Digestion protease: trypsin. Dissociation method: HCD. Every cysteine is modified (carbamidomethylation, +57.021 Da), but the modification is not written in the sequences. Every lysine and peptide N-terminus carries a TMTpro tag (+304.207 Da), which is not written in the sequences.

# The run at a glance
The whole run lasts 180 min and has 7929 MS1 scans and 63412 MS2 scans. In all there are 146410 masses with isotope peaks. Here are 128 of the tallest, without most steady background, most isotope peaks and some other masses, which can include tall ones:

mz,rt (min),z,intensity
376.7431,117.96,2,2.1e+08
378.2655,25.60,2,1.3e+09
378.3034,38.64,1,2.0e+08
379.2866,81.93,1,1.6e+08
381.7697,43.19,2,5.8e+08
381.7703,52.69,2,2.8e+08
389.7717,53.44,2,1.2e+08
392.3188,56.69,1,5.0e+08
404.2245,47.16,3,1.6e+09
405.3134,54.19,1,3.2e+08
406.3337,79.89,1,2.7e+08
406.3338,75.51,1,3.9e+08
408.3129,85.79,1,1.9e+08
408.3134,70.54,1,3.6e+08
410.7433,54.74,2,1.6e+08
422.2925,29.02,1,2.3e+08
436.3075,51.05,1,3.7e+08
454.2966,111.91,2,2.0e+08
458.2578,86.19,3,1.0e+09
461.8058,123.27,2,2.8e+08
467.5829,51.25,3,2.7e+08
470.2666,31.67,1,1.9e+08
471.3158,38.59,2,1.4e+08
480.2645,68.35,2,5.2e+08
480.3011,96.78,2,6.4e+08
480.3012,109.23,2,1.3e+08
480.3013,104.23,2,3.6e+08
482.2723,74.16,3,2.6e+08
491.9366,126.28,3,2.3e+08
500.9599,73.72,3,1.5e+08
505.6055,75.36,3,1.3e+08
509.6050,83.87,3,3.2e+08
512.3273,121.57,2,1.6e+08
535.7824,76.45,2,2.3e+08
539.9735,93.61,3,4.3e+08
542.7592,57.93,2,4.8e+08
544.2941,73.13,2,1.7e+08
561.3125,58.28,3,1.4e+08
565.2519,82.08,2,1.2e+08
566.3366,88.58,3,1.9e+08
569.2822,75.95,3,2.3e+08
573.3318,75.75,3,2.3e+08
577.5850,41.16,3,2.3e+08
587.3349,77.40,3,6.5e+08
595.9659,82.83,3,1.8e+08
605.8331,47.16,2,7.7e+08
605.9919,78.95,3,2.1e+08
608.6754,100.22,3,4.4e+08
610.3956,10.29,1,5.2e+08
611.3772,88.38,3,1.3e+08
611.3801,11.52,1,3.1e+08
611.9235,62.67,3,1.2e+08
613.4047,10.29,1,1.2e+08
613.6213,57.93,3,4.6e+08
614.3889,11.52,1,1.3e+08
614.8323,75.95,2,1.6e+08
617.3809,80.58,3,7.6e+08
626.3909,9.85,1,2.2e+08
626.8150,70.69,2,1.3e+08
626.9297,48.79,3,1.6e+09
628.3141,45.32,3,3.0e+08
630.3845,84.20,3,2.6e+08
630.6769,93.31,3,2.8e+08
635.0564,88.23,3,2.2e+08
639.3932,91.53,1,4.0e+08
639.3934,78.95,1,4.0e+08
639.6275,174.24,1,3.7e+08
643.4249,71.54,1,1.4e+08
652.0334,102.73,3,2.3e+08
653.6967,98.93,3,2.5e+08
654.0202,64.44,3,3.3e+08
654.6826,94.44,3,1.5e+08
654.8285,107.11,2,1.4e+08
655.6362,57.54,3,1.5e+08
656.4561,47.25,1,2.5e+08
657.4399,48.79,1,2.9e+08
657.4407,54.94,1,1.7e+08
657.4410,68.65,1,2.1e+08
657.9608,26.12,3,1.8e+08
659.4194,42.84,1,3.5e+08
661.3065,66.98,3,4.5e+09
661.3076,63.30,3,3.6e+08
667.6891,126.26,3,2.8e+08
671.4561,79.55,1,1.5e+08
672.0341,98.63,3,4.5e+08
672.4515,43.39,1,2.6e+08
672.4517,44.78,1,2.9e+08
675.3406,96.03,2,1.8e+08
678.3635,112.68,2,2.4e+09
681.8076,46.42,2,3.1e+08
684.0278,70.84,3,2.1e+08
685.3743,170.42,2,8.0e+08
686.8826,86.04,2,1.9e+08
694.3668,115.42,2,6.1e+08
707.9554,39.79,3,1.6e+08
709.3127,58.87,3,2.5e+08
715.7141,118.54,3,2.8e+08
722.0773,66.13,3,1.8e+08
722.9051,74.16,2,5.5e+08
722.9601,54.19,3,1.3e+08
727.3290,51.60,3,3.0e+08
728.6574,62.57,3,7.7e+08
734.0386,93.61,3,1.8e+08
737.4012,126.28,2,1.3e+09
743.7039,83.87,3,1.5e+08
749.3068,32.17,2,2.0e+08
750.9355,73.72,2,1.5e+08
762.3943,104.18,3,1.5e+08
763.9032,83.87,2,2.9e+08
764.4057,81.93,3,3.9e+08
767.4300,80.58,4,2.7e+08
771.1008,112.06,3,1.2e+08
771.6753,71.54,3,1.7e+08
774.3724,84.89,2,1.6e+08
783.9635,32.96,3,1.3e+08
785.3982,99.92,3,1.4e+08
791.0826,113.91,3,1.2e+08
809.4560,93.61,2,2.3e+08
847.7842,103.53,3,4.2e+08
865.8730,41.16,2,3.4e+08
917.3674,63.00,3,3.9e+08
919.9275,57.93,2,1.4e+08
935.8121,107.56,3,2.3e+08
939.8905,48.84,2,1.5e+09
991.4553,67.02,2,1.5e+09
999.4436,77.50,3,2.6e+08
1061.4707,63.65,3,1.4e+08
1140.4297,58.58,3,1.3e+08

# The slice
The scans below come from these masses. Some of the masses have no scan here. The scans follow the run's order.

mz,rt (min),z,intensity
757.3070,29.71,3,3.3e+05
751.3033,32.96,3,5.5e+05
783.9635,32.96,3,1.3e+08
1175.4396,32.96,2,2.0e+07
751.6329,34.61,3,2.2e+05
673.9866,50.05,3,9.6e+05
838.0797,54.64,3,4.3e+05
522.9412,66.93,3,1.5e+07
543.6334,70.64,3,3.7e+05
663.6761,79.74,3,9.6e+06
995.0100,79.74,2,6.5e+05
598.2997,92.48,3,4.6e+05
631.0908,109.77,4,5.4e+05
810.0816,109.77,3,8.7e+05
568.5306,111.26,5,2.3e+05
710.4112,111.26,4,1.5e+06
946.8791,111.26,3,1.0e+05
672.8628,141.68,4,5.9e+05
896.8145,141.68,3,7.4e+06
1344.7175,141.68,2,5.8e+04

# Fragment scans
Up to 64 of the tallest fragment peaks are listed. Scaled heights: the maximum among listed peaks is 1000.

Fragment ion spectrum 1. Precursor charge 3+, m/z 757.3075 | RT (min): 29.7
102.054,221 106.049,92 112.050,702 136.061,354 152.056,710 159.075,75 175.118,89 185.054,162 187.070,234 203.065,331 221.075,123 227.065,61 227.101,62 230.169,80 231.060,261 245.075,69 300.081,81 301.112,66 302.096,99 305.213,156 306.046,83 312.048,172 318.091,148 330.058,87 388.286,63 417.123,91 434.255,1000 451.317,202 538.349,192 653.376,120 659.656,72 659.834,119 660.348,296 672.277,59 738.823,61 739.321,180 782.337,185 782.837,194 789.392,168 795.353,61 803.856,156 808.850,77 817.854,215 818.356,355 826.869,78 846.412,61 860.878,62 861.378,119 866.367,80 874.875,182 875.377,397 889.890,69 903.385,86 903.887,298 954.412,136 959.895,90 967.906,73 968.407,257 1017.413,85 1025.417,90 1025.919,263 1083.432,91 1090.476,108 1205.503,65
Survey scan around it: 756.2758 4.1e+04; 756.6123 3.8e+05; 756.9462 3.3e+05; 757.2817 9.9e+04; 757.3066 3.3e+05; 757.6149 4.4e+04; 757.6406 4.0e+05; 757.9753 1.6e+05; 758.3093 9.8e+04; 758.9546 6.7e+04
Potential peptides:
* EPEEGEDDRDSANGEDDS | confident
Fragment matches:
- b1, 434.26
- b12(2+) iso1, 818.36
- y2-H2O, 203.07
- b3, 660.35
- Imm-E, 102.05
- b12(2+), 817.85
- b11(2+) iso1, 782.84
- b11(2+), 782.34
- b13(2+), 874.88
- b4, 789.39
- tag ion, 305.21
- y3-H2O, 318.09
- y2, 221.08
- b7, 1090.48
- internal-GED, 302.10
- y1, 106.05
- internal-GEDD, 417.12
- b16(2+), 1025.42
- b14(2+), 903.39
- b13-NH3(2+), 866.37
- b12-H2O(2+), 808.85
- b15(2+), 967.91
- internal-NGE, 301.11
- b8, 1205.50
- b5, 846.41
- b10(2+), 738.82

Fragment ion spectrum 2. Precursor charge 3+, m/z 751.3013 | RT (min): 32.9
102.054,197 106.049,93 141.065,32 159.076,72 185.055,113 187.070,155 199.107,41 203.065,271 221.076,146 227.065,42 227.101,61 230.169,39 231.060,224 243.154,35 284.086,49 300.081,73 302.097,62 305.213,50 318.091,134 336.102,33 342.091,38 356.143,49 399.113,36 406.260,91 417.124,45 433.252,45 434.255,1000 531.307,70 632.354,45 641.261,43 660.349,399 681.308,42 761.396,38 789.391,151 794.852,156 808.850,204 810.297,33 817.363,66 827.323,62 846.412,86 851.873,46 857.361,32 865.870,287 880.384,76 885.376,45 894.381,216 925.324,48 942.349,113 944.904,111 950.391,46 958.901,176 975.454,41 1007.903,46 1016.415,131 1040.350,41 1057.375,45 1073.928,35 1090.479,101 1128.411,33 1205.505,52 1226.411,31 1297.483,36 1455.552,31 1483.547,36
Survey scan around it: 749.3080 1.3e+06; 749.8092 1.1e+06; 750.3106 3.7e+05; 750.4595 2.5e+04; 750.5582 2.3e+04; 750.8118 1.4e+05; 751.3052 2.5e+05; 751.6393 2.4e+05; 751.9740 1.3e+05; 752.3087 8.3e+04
Compared with scan 1, this peptide measures about 18.02 Da lighter. The peaks in common include that scan's b1, b3, b4, b5, b7, b8, y1 and y2. Shifted by that mass, divided by the ion's charge: that scan's b12(2+) to 808.85, b13(2+) to 865.87, b14(2+) to 894.38, b15(2+) to 958.90, b16(2+) to 1016.42.
Potential peptides:
* EPEEGEDDRDS(-18.01)ANGEDDS | leaning
* EPEEGEDDRD(-18.01)SANGEDDS | doubtful
Fragment matches for the leading candidate:
- b1, 434.26
- b3, 660.35
- b13(2+), 865.87
- y2-H2O, 203.07
- internal-DD, 231.06
- b14(2+), 894.38
- b12(2+), 808.85
- Imm-E, 102.05
- b15(2+), 958.90
- internal-EG, 187.07
- b4, 789.39
- y2, 221.08
- y3-H2O, 318.09
- b16(2+), 1016.42
- internal-DS(-18.01), 185.06
- b7, 1090.48
- y1, 106.05
- a1, 406.26
- b5, 846.41
- internal-EG-CO, 159.08
- b2, 531.31
- internal-GED, 302.10
- internal-PE, 227.10
- b8, 1205.51
- tag ion, 305.21
- internal-GED-H2O, 284.09
- internal-PEE, 356.14
- b15-NH3(2+), 950.39
- b16-NH3(2+), 1007.90
- b14-H2O(2+), 885.38
- a3, 632.35
- internal-GEDD, 417.12
- b9(2+), 681.31
- b6, 975.45
- internal-PE-CO, 199.11
- a4, 761.40
- b17(2+), 1073.93
- y3, 336.10
- internal-S(-18.01)A, 141.07
- b13-NH3(2+), 857.36

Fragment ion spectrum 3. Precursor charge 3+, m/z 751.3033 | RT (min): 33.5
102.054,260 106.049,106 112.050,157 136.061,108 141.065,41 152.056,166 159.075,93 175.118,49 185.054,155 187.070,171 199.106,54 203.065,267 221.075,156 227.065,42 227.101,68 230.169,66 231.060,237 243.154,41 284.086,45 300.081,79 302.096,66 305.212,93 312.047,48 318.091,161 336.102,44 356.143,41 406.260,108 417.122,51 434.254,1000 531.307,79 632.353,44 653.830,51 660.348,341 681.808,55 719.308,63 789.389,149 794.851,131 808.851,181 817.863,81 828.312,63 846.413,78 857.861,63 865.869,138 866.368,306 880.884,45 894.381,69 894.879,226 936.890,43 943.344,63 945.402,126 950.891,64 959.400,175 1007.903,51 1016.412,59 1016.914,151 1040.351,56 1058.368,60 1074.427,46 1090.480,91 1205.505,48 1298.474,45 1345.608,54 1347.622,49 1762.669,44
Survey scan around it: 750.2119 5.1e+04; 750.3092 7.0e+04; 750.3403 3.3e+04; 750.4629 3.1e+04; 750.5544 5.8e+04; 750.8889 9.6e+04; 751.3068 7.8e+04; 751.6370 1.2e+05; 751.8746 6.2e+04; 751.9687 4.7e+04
Compared with scan 1, the neutral mass is about 18.01 Da lighter. Recurring here: scan 1's b1, b3, b4, b5, b7, b8, y1 and y2. Moved by the same mass, divided by the ion's charge: scan 1's b12(2+) to 808.85, b13(2+) to 865.87, b14(2+) to 894.38, b16(2+) to 1016.41.
Potential peptides:
* EPEEGEDDRDS(-18.01)ANGEDDS | leaning
* EPEEGEDDRD(-18.01)SANGEDDS | doubtful
Fragment matches for the leading candidate:
- b1, 434.25
- b3, 660.35
- y2-H2O, 203.07
- Imm-E, 102.05
- internal-DD, 231.06
- b12(2+), 808.85
- internal-EG, 187.07
- y3-H2O, 318.09
- y2, 221.08
- internal-DS(-18.01), 185.05
- b4, 789.39
- b13(2+), 865.87
- a1, 406.26
- y1, 106.05
- internal-EG-CO, 159.08
- tag ion, 305.21
- b7, 1090.48
- b2, 531.31
- b5, 846.41
- b14(2+), 894.38
- internal-PE, 227.10
- internal-GED, 302.10
- b16(2+), 1016.41
- internal-PE-CO, 199.11
- b16-NH3(2+), 1007.90
- internal-GEDD, 417.12
- b8, 1205.51
- internal-GED-H2O, 284.09
- y3, 336.10
- a3, 632.35
- internal-PEE, 356.14
- internal-S(-18.01)A, 141.07

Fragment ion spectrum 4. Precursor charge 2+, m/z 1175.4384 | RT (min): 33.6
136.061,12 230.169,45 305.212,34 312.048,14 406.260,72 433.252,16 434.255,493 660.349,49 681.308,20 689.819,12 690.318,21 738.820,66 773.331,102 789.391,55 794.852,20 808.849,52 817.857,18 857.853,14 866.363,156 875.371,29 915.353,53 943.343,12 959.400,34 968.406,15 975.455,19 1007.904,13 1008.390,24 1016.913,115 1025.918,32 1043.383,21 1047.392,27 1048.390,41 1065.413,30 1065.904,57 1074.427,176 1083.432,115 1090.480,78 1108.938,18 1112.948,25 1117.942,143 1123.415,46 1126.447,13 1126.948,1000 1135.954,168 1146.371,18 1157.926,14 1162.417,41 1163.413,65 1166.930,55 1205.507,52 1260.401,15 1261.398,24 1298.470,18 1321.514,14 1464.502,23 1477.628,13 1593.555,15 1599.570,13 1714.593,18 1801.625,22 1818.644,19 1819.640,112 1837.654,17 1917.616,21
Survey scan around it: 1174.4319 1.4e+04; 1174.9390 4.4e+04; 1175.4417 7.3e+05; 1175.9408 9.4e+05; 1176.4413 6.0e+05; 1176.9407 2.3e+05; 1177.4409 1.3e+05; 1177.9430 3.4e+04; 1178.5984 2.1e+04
Against scan 1, the neutral mass is about 79.96 Da heavier. Recurring here: that scan's b1, b3, b4, b7, b8 and b10(2+). Shifted by that mass, divided by the ion's charge: that scan's b16(2+) to 1065.41.
Potential peptides:
* EPEEGEDDRDS(+79.97)ANGEDDS | confident
Fragment matches:
- b1, 434.26
- b11-H3PO4(2+), 773.33
- b7, 1090.48
- a1, 406.26
- b10(2+), 738.82
- b4, 789.39
- prec-NH3(2+), 1166.93
- b12-H3PO4(2+), 808.85
- b8, 1205.51
- b3, 660.35
- y11-H3PO4, 1162.42
- tag ion, 305.21
- b16(2+), 1065.41
- y10-H3PO4, 1047.39
- b9(2+), 681.31
- y17-H3PO4, 1818.64
- b6, 975.46
- y11, 1260.40
- prec-H3PO4(2+), 1126.45

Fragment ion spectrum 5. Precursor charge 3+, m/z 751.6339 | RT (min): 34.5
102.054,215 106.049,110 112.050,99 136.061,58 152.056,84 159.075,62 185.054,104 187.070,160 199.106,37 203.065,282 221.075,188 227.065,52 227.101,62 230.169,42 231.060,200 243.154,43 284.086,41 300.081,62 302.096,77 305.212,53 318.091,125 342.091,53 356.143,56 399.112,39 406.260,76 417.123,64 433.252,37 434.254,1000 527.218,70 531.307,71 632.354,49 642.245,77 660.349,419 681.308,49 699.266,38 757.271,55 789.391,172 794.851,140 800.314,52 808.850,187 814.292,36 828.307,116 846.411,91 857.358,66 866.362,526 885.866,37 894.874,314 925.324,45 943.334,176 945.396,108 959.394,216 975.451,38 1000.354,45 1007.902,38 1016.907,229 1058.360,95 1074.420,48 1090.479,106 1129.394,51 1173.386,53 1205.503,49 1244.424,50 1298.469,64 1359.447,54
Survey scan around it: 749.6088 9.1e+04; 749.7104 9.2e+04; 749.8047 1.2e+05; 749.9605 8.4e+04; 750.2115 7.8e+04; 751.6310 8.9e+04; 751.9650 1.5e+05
Relative to scan 1, this peptide measures about 17.02 Da lighter. The peaks in common include scan 1's b1, b3, b4, b5, b7, b8, y1 and y2. Moved by the same mass, divided by the ion's charge: scan 1's b13(2+) to 866.36, b14(2+) to 894.87, b15(2+) to 959.39, b16(2+) to 1016.91.
Potential peptides:
* EPEEGEDDRDSAN(-17.03)GEDDS | leaning
Fragment matches:
- b1, 434.25
- b13(2+), 866.36
- b3, 660.35
- b14(2+), 894.87
- y2-H2O, 203.07
- b16(2+), 1016.91
- b15(2+), 959.39
- Imm-E, 102.05
- internal-DD, 231.06
- y2, 221.08
- b12-H2O(2+), 808.85
- b4, 789.39
- internal-EG, 187.07
- y3-H2O, 318.09
- y1, 106.05
- b7, 1090.48
- b5, 846.41
- internal-GED, 302.10
- a1, 406.26
- b2, 531.31
- b13-H2O(2+), 857.36
- internal-GEDD, 417.12
- internal-SA, 159.08
- internal-PE, 227.10
- internal-PEE, 356.14
- tag ion, 305.21
- b8, 1205.50
- a3, 632.35
- b9(2+), 681.31
- b17(2+), 1074.42
- internal-N(-17.03)GE, 284.09
- internal-N(-17.03)GED, 399.11
- b6, 975.45
- b16-H2O(2+), 1007.90
- internal-PE-CO, 199.11
- b14-H2O(2+), 885.87

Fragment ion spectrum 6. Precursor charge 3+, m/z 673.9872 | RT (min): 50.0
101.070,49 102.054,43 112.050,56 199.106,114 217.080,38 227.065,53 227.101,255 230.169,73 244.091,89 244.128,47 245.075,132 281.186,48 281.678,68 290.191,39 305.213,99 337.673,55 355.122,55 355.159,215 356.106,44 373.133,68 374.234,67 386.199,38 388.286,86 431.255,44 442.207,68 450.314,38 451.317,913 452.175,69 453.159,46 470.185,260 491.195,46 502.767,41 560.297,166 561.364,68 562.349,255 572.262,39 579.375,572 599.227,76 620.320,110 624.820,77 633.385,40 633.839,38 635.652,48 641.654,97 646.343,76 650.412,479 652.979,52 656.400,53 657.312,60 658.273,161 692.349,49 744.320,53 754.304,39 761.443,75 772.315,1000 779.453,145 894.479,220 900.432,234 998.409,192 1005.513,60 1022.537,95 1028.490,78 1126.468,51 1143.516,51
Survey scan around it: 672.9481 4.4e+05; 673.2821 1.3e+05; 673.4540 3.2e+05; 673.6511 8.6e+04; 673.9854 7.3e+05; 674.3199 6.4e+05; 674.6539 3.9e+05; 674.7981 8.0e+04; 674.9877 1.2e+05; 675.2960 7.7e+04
Potential peptides:
* S(+79.97)GENPEQDEAQK | confident
Fragment matches:
- b4, 772.32
- y1, 451.32
- y2, 579.38
- y3, 650.41
- internal-ENPE, 470.19
- y2-NH3, 562.35
- internal-PE, 227.10
- b6-H3PO4, 900.43
- y5, 894.48
- internal-PEQ, 355.16
- b6, 998.41
- b3-H3PO4, 560.30
- b3, 658.27
- y4, 779.45
- internal-DE, 245.08
- internal-PE-CO, 199.11
- tag ion, 305.21
- y6, 1022.54
- internal-EN, 244.09
- b7-H3PO4, 1028.49
- y8(2+), 624.82
- internal-PEQDE, 599.23
- y4-H2O, 761.44
- internal-EQD, 373.13
- y2-NH3(2+), 281.68
- y2-H2O, 561.36
- y6-NH3, 1005.51
- internal-EQD-H2O, 355.12
- internal-DE-H2O, 227.07
- a4, 744.32
- b8-H3PO4, 1143.52
- b7, 1126.47
- Imm-Q, 101.07
- b2-H3PO4, 431.26
- Imm-E, 102.05
- y6-H2O(2+), 502.77
- y3-NH3, 633.39
- b4-H2O, 754.30
- y2(2+), 290.19
- internal-DE-CO, 217.08

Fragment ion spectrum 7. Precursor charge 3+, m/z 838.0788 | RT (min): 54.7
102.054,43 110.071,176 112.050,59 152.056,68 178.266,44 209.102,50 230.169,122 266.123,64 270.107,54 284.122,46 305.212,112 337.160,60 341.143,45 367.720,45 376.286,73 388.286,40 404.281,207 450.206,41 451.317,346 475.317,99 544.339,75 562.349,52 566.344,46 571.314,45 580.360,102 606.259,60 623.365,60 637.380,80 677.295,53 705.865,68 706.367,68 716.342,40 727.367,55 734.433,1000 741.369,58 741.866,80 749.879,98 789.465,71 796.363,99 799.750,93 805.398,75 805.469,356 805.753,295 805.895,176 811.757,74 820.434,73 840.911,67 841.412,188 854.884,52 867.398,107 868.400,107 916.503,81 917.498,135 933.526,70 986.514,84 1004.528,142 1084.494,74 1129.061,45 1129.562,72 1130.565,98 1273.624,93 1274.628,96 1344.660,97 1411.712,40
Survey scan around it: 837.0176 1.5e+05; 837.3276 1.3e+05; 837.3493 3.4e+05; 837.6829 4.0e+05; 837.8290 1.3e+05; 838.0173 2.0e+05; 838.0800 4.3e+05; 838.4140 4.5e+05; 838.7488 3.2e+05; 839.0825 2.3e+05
Potential peptides:
* VAS(+79.97)TGSGASPGDAHQAPGEK | tentative
* VAST(+79.97)GSGASPGDAHQAPGEK | doubtful
* VASTGS(+79.97)GASPGDAHQAPGEK | doubtful
Fragment matches for the leading candidate:
- y4, 734.43
- y5, 805.47
- y1, 451.32
- b1, 404.28
- Imm-H, 110.07
- b9-H3PO4, 1004.53
- b8-H3PO4, 917.50
- tag ion, 305.21
- y2, 580.36
- b2, 475.32
- b13-H3PO4, 1344.66
- b12-H3PO4 iso1, 1274.63
- b12-H3PO4, 1273.62
- y6-NH3, 916.50
- y3, 637.38
- b14-H3PO4(2+) iso1, 741.87
- b3-H3PO4, 544.34
- b15-H3PO4(2+), 805.40
- b9-H2O, 1084.49
- a1, 376.29
- y6, 933.53
- y11(2+) iso1, 706.37
- y11(2+), 705.87
- b16-H3PO4(2+), 840.91
- internal-HQ, 266.12
- internal-AHQ, 337.16
- internal-PGDAHQ, 606.26
- b14-H3PO4(2+), 741.37
- internal-PGD, 270.11
- y2-H2O, 562.35
- internal-AH, 209.10
- internal-PGE, 284.12
- internal-PGDA, 341.14
- y8(2+), 571.31
- y4(2+), 367.72
- Imm-E, 102.05

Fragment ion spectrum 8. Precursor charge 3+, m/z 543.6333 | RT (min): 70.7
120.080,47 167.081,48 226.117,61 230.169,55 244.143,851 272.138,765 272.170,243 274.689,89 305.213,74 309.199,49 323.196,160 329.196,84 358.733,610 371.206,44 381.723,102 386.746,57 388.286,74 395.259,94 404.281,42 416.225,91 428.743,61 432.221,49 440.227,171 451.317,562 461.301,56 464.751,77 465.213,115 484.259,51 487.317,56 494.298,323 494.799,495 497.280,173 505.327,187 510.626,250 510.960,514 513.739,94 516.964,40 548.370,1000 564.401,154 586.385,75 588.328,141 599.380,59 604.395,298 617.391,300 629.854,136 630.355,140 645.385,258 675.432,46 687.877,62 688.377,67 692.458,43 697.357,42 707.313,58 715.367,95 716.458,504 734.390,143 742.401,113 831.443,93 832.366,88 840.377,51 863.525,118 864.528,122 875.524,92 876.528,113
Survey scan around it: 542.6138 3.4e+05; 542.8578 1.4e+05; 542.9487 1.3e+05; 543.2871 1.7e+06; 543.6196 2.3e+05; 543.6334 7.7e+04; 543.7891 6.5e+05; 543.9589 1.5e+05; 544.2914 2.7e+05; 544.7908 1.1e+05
Potential peptides: unassigned

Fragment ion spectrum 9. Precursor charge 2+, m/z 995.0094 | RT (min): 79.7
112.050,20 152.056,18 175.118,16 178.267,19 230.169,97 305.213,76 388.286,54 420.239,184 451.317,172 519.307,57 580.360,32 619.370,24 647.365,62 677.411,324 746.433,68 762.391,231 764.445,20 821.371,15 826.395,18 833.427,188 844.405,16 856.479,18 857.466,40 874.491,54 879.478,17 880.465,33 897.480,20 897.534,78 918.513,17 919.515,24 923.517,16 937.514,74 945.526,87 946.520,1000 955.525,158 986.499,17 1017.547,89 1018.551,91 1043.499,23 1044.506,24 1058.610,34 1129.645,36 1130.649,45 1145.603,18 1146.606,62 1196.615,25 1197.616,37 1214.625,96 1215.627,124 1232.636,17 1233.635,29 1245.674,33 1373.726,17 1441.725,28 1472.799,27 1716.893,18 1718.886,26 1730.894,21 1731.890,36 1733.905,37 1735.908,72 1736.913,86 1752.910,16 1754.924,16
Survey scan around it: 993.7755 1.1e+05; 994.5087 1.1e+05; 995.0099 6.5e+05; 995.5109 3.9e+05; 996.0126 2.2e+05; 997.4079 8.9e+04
Potential peptides:
* DVQDAIAQS(+79.97)PEK | confident
Fragment matches:
- b6, 946.52
- y3, 677.41
- b4, 762.39
- b5, 833.43
- b1, 420.24
- y1, 451.32
- b9-H3PO4 iso1, 1215.63
- b9-H3PO4, 1214.63
- b7 iso1, 1018.55
- b7, 1017.55
- y6-H3PO4, 945.53
- tag ion, 305.21
- y4-H3PO4, 746.43
- b3, 647.37
- b2, 519.31
- y5-H3PO4, 874.49
- y8-H3PO4 iso1, 1130.65
- y8-H3PO4, 1129.65
- y7-H3PO4, 1058.61
- y2, 580.36
- y6 iso1, 1044.51
- a3, 619.37
- y6, 1043.50
- y4-H2O, 826.40
- b8, 1145.60
- prec-NH3(2+), 986.50
- a6, 918.51
- y4, 844.41

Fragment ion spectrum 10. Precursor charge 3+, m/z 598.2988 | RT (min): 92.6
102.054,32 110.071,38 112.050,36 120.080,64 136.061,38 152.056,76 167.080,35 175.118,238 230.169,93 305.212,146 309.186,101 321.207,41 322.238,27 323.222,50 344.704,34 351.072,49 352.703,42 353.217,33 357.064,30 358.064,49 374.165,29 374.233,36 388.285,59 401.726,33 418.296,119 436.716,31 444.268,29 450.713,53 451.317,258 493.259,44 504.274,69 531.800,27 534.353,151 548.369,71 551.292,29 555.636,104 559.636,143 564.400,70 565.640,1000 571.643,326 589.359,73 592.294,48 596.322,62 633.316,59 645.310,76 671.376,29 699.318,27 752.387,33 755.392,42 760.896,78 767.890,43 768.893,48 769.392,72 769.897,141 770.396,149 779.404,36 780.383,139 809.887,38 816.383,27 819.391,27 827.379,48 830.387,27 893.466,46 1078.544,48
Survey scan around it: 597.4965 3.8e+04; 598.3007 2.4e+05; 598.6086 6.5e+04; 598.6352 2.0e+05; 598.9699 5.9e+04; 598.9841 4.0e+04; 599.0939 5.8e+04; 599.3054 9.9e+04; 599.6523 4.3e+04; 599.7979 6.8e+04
Potential peptides:
* RSS(+79.97)ANLFEITDR | leaning
* RS(+79.97)SANLFEITDR | doubtful
Fragment matches for the leading candidate:
- prec-H3PO4(3+), 565.64
- y1, 175.12
- tag ion, 305.21
- y6, 780.38
- b3-H3PO4(2+), 309.19
- b11-H3PO4(2+), 760.90
- b8(2+), 645.31
- y4, 504.27
- Imm-F, 120.08
- b8-H3PO4(2+), 596.32
- y5, 633.32
- b5(2+), 450.71
- prec-H2O(3+), 592.29
- y9, 1078.54
- y7, 893.47
- b11(2+), 809.89
- b4-H3PO4(2+), 344.70
- b5-H3PO4(2+), 401.73
- Imm-E, 102.05
- y3-NH3, 374.17
- b7-H3PO4(2+), 531.80

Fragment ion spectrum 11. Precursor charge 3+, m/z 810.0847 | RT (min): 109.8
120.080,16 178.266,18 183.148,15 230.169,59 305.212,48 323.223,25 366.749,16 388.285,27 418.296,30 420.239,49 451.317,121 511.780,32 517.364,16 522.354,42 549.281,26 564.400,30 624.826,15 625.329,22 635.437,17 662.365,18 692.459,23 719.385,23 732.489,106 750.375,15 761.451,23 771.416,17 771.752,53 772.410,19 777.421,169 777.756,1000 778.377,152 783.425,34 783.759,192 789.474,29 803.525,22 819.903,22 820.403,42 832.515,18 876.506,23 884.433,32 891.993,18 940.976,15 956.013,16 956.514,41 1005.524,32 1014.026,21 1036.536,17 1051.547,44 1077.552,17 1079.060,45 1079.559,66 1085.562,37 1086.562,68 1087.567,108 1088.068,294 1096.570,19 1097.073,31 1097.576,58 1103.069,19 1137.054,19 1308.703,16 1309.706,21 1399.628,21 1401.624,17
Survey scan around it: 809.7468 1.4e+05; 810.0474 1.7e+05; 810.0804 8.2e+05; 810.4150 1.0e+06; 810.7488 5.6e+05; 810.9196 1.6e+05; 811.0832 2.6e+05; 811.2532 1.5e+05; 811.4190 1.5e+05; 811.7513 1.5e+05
Potential peptides:
* DELGFRPEYSAS(+79.97)QLK | leaning
* DELGFRPEYS(+79.97)ASQLK | doubtful
Fragment matches for the leading candidate:
- prec-H3PO4(3+), 777.42
- y1, 451.32
- b1, 420.24
- tag ion, 305.21
- b12-H3PO4(2+) iso1, 820.40
- b6(2+), 511.78
- b6-NH3, 1005.52
- y2, 564.40
- b2, 549.28
- y3, 692.46
- b4, 719.39
- b8(2+) iso1, 625.33
- b12-H3PO4(2+), 819.90
- y9-H3PO4 iso1, 1309.71
- y5-H3PO4, 832.52
- b3, 662.37
- Imm-F, 120.08
- y9-H3PO4, 1308.70
- y14-H3PO4(2+), 956.01
- b8(2+), 624.83

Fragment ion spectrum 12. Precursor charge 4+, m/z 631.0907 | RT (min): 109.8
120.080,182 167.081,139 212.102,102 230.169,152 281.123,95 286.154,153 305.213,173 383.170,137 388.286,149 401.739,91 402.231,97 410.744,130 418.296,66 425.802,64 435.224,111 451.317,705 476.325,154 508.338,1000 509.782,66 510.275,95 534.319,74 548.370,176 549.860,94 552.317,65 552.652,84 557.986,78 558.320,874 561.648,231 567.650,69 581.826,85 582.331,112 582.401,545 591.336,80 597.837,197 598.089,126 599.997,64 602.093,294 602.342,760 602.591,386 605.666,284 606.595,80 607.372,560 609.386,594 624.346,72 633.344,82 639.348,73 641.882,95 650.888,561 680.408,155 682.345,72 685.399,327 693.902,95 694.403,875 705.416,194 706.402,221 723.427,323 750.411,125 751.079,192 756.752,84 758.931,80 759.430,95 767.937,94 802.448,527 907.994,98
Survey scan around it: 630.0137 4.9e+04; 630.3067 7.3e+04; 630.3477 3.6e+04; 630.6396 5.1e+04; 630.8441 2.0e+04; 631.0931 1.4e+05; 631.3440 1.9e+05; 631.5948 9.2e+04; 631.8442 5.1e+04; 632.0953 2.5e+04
Potential peptides:
* KLTFDSSFS(+79.97)PNTGK | leaning
* KLTFDSS(+79.97)FSPNTGK | doubtful
* KLTFDS(+79.97)SFSPNTGK | doubtful
Fragment matches for the leading candidate:
- y2, 508.34
- b7(2+), 694.40
- y1, 451.32
- y3, 609.39
- b6(2+), 650.89
- b5(2+), 607.37
- b9-H3PO4(2+), 802.45
- b7-H2O(2+), 685.40
- y4, 723.43
- y4-NH3, 706.40
- y4-H2O, 705.42
- Imm-F, 120.08
- tag ion, 305.21
- b3(2+), 476.33
- y5(2+), 410.74
- internal-PN, 212.10
- b11-H3PO4(2+), 907.99
- y5-NH3(2+), 402.23
- b6-H2O(2+), 641.88
- b8-NH3(2+), 759.43
- b8(2+), 767.94
- b4(2+), 549.86
- y5-H2O(2+), 401.74
- prec-H3PO4(4+), 606.60
- b8-H2O(2+), 758.93
- b2(2+), 425.80

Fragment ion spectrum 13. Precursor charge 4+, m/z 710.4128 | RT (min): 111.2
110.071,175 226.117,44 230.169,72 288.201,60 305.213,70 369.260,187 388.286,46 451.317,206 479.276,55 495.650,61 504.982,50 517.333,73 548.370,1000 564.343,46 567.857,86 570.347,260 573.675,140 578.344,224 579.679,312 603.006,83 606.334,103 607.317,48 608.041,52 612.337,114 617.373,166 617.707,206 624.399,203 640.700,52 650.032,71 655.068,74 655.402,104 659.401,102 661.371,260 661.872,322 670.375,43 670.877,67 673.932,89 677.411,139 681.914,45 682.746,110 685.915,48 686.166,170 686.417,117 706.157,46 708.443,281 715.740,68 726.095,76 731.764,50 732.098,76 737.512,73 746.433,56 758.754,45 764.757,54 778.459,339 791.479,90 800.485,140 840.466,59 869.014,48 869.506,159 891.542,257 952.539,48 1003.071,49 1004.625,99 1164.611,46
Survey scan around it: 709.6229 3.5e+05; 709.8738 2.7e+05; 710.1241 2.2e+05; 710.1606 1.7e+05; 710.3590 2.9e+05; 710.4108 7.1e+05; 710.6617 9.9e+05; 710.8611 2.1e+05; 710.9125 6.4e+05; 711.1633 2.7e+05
Potential peptides:
* KPAQTLVS(+79.97)PSHLLTEPK | fairly confident
Fragment matches:
- y2, 548.37
- y4, 778.46
- b8-H3PO4(2+), 708.44
- y5, 891.54
- y1, 451.32
- b6(2+), 624.40
- b1(2+), 369.26
- Imm-H, 110.07
- b10-H3PO4(2+), 800.49
- y3, 677.41
- b11(3+), 612.34
- y3-H2O, 659.40
- y6, 1004.63
- b7(2+), 673.93
- b5(2+), 567.86
- b4(2+), 517.33
- b1, 737.51
- b12(3+), 650.03
- tag ion, 305.21
- b10-H2O(2+), 840.47
- b11-H3PO4(2+), 869.01
- prec-H3PO4(4+), 685.92
- prec-NH3(4+), 706.16

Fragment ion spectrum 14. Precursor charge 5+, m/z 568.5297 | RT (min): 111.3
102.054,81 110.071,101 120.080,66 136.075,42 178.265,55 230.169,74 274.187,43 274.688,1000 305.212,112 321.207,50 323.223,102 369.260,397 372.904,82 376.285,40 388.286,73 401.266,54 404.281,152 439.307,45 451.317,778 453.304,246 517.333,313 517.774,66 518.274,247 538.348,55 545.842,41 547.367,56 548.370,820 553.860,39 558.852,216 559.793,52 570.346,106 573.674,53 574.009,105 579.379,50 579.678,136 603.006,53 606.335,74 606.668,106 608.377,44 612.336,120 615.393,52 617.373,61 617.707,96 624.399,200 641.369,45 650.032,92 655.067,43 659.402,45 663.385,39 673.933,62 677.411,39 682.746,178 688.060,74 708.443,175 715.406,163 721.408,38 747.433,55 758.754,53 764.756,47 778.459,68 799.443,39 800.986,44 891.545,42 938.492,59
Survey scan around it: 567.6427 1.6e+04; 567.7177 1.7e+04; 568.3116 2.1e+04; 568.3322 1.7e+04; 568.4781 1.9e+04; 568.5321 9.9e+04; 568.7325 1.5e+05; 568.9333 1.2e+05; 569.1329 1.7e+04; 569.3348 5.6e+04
Same neutral mass as scan 13, at another charge and at about the same time. Recurring here: scan 13's b7(2+), b11(3+), b12(3+), y1, y2, y3, y4 and y5.
Potential peptides:
* KPAQTLVS(+79.97)PSHLLTEPK | fairly confident
* KPAQT(+79.97)LVSPSHLLTEPK | doubtful
Fragment matches for the leading candidate:
- y2(2+), 274.69
- y2, 548.37
- y1, 451.32
- b1(2+), 369.26
- b4(2+), 517.33
- b3(2+), 453.30
- b5-H2O(2+), 558.85
- b6(2+), 624.40
- b8-H3PO4(2+), 708.44
- b11(3+), 612.34
- tag ion, 305.21
- Imm-H, 110.07
- b12(3+), 650.03
- Imm-E, 102.05
- y4, 778.46
- b7(2+), 673.93
- y11-H3PO4(2+), 747.43
- b6-H2O(2+), 615.39
- y3-H2O, 659.40
- y5, 891.55
- y3, 677.41
- y9(2+), 663.39
- b14(3+), 721.41

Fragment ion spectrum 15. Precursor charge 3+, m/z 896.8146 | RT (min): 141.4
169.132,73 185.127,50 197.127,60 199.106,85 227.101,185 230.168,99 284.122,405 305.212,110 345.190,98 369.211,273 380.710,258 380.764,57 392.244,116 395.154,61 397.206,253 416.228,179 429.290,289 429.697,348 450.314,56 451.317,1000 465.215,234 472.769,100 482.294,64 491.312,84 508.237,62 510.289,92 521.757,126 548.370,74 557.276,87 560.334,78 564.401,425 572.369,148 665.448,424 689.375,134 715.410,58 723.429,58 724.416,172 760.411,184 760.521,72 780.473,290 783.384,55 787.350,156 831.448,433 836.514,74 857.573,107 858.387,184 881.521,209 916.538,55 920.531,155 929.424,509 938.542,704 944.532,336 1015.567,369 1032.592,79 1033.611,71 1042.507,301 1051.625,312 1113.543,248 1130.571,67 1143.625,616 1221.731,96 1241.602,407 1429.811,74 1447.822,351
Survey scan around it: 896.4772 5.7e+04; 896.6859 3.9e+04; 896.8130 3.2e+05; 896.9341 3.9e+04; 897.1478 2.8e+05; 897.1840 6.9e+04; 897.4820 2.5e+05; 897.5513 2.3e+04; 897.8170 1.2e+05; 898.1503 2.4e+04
Potential peptides:
* SVS(+79.97)EAALAQPEGLLGTDTLK | confident
Fragment matches:
- y1, 451.32
- y6, 938.54
- b9-H3PO4, 1143.63
- b6, 929.42
- b6-H3PO4, 831.45
- y2, 564.40
- y3, 665.45
- b9, 1241.60
- internal-PEG, 284.12
- b8-H3PO4, 1015.57
- y11, 1447.82
- b7-H3PO4, 944.53
- y7, 1051.63
- b7, 1042.51
- y4, 780.47
- internal-PEGL, 397.21
- b8, 1113.54
- y5, 881.52
- internal-PE, 227.10
- b5, 858.39
- b5-H3PO4, 760.41
- y11(2+), 724.42
- b4, 787.35
- y6-H2O, 920.53
- b4-H3PO4, 689.38
- b1, 392.24
- tag ion, 305.21
- y9, 1221.73
- internal-PEGLL, 510.29
- internal-PE-CO, 199.11
- b2, 491.31
- b3-H3PO4, 560.33
- y11-H2O, 1429.81
- y7-H2O, 1033.61
- y11-H2O(2+), 715.41
- internal-AL, 185.13

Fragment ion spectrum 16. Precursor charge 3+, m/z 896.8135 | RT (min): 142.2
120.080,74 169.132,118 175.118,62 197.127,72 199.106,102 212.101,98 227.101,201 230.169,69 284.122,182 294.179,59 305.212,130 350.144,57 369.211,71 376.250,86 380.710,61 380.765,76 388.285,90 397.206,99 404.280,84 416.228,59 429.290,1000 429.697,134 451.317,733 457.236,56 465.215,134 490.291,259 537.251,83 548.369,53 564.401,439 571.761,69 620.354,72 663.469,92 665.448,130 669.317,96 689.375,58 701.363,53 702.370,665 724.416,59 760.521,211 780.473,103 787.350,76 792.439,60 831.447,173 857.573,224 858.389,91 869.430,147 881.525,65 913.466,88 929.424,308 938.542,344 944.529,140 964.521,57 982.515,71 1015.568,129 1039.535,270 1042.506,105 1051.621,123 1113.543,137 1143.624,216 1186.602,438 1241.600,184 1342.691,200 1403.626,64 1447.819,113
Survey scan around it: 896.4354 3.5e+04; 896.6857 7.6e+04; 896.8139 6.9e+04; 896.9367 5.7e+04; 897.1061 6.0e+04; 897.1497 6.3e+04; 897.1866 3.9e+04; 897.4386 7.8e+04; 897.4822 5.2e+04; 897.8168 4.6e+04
Same precursor as scan 15. Shared peaks include scan 15's y2, y3, y4, y5, y6, y7, y11 and y11(2+).
Potential peptides:
* SVS(+79.97)EAALAQPEGLLGTDTLK | leaning
* S(+79.97)VSEAALAQPEGLLGTDTLK | doubtful
Fragment matches for the leading candidate:
- y1, 451.32
- y2, 564.40
- y6, 938.54
- b6, 929.42
- b9-H3PO4, 1143.62
- b9, 1241.60
- internal-PEG, 284.12
- b6-H3PO4, 831.45
- b7-H3PO4, 944.53
- b8, 1113.54
- tag ion, 305.21
- y3, 665.45
- b8-H3PO4, 1015.57
- y7, 1051.62
- y11, 1447.82
- b7, 1042.51
- y4, 780.47
- internal-PEGL, 397.21
- b5, 858.39
- b4, 787.35
- y5, 881.53
- y11(2+), 724.42
- b4-H3PO4, 689.38

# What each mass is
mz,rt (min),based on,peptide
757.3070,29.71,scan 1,EPEEGEDDRDSANGEDDS
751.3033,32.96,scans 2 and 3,EPEEGEDDRDS(-18.01)ANGEDDS (site uncertain)
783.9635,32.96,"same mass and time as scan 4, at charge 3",EPEEGEDDRDS(+79.97)ANGEDDS
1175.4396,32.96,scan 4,EPEEGEDDRDS(+79.97)ANGEDDS
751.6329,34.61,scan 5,EPEEGEDDRDSAN(-17.03)GEDDS (uncertain)
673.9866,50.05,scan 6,S(+79.97)GENPEQDEAQK
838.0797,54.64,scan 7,VAS(+79.97)TGSGASPGDAHQAPGEK (site uncertain)
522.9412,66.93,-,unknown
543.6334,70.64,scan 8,unknown
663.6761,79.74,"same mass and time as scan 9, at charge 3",DVQDAIAQS(+79.97)PEK
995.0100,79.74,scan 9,DVQDAIAQS(+79.97)PEK
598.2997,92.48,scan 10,RSS(+79.97)ANLFEITDR (site uncertain)
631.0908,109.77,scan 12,KLTFDSSFS(+79.97)PNTGK (site uncertain)
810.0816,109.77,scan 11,DELGFRPEYSAS(+79.97)QLK (site uncertain)
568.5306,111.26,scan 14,KPAQTLVS(+79.97)PSHLLTEPK (site uncertain)
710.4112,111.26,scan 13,KPAQTLVS(+79.97)PSHLLTEPK
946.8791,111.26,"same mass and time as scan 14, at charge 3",KPAQTLVS(+79.97)PSHLLTEPK (site uncertain)
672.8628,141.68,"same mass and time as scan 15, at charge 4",SVS(+79.97)EAALAQPEGLLGTDTLK
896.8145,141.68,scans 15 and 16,SVS(+79.97)EAALAQPEGLLGTDTLK
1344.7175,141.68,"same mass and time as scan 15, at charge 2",SVS(+79.97)EAALAQPEGLLGTDTLK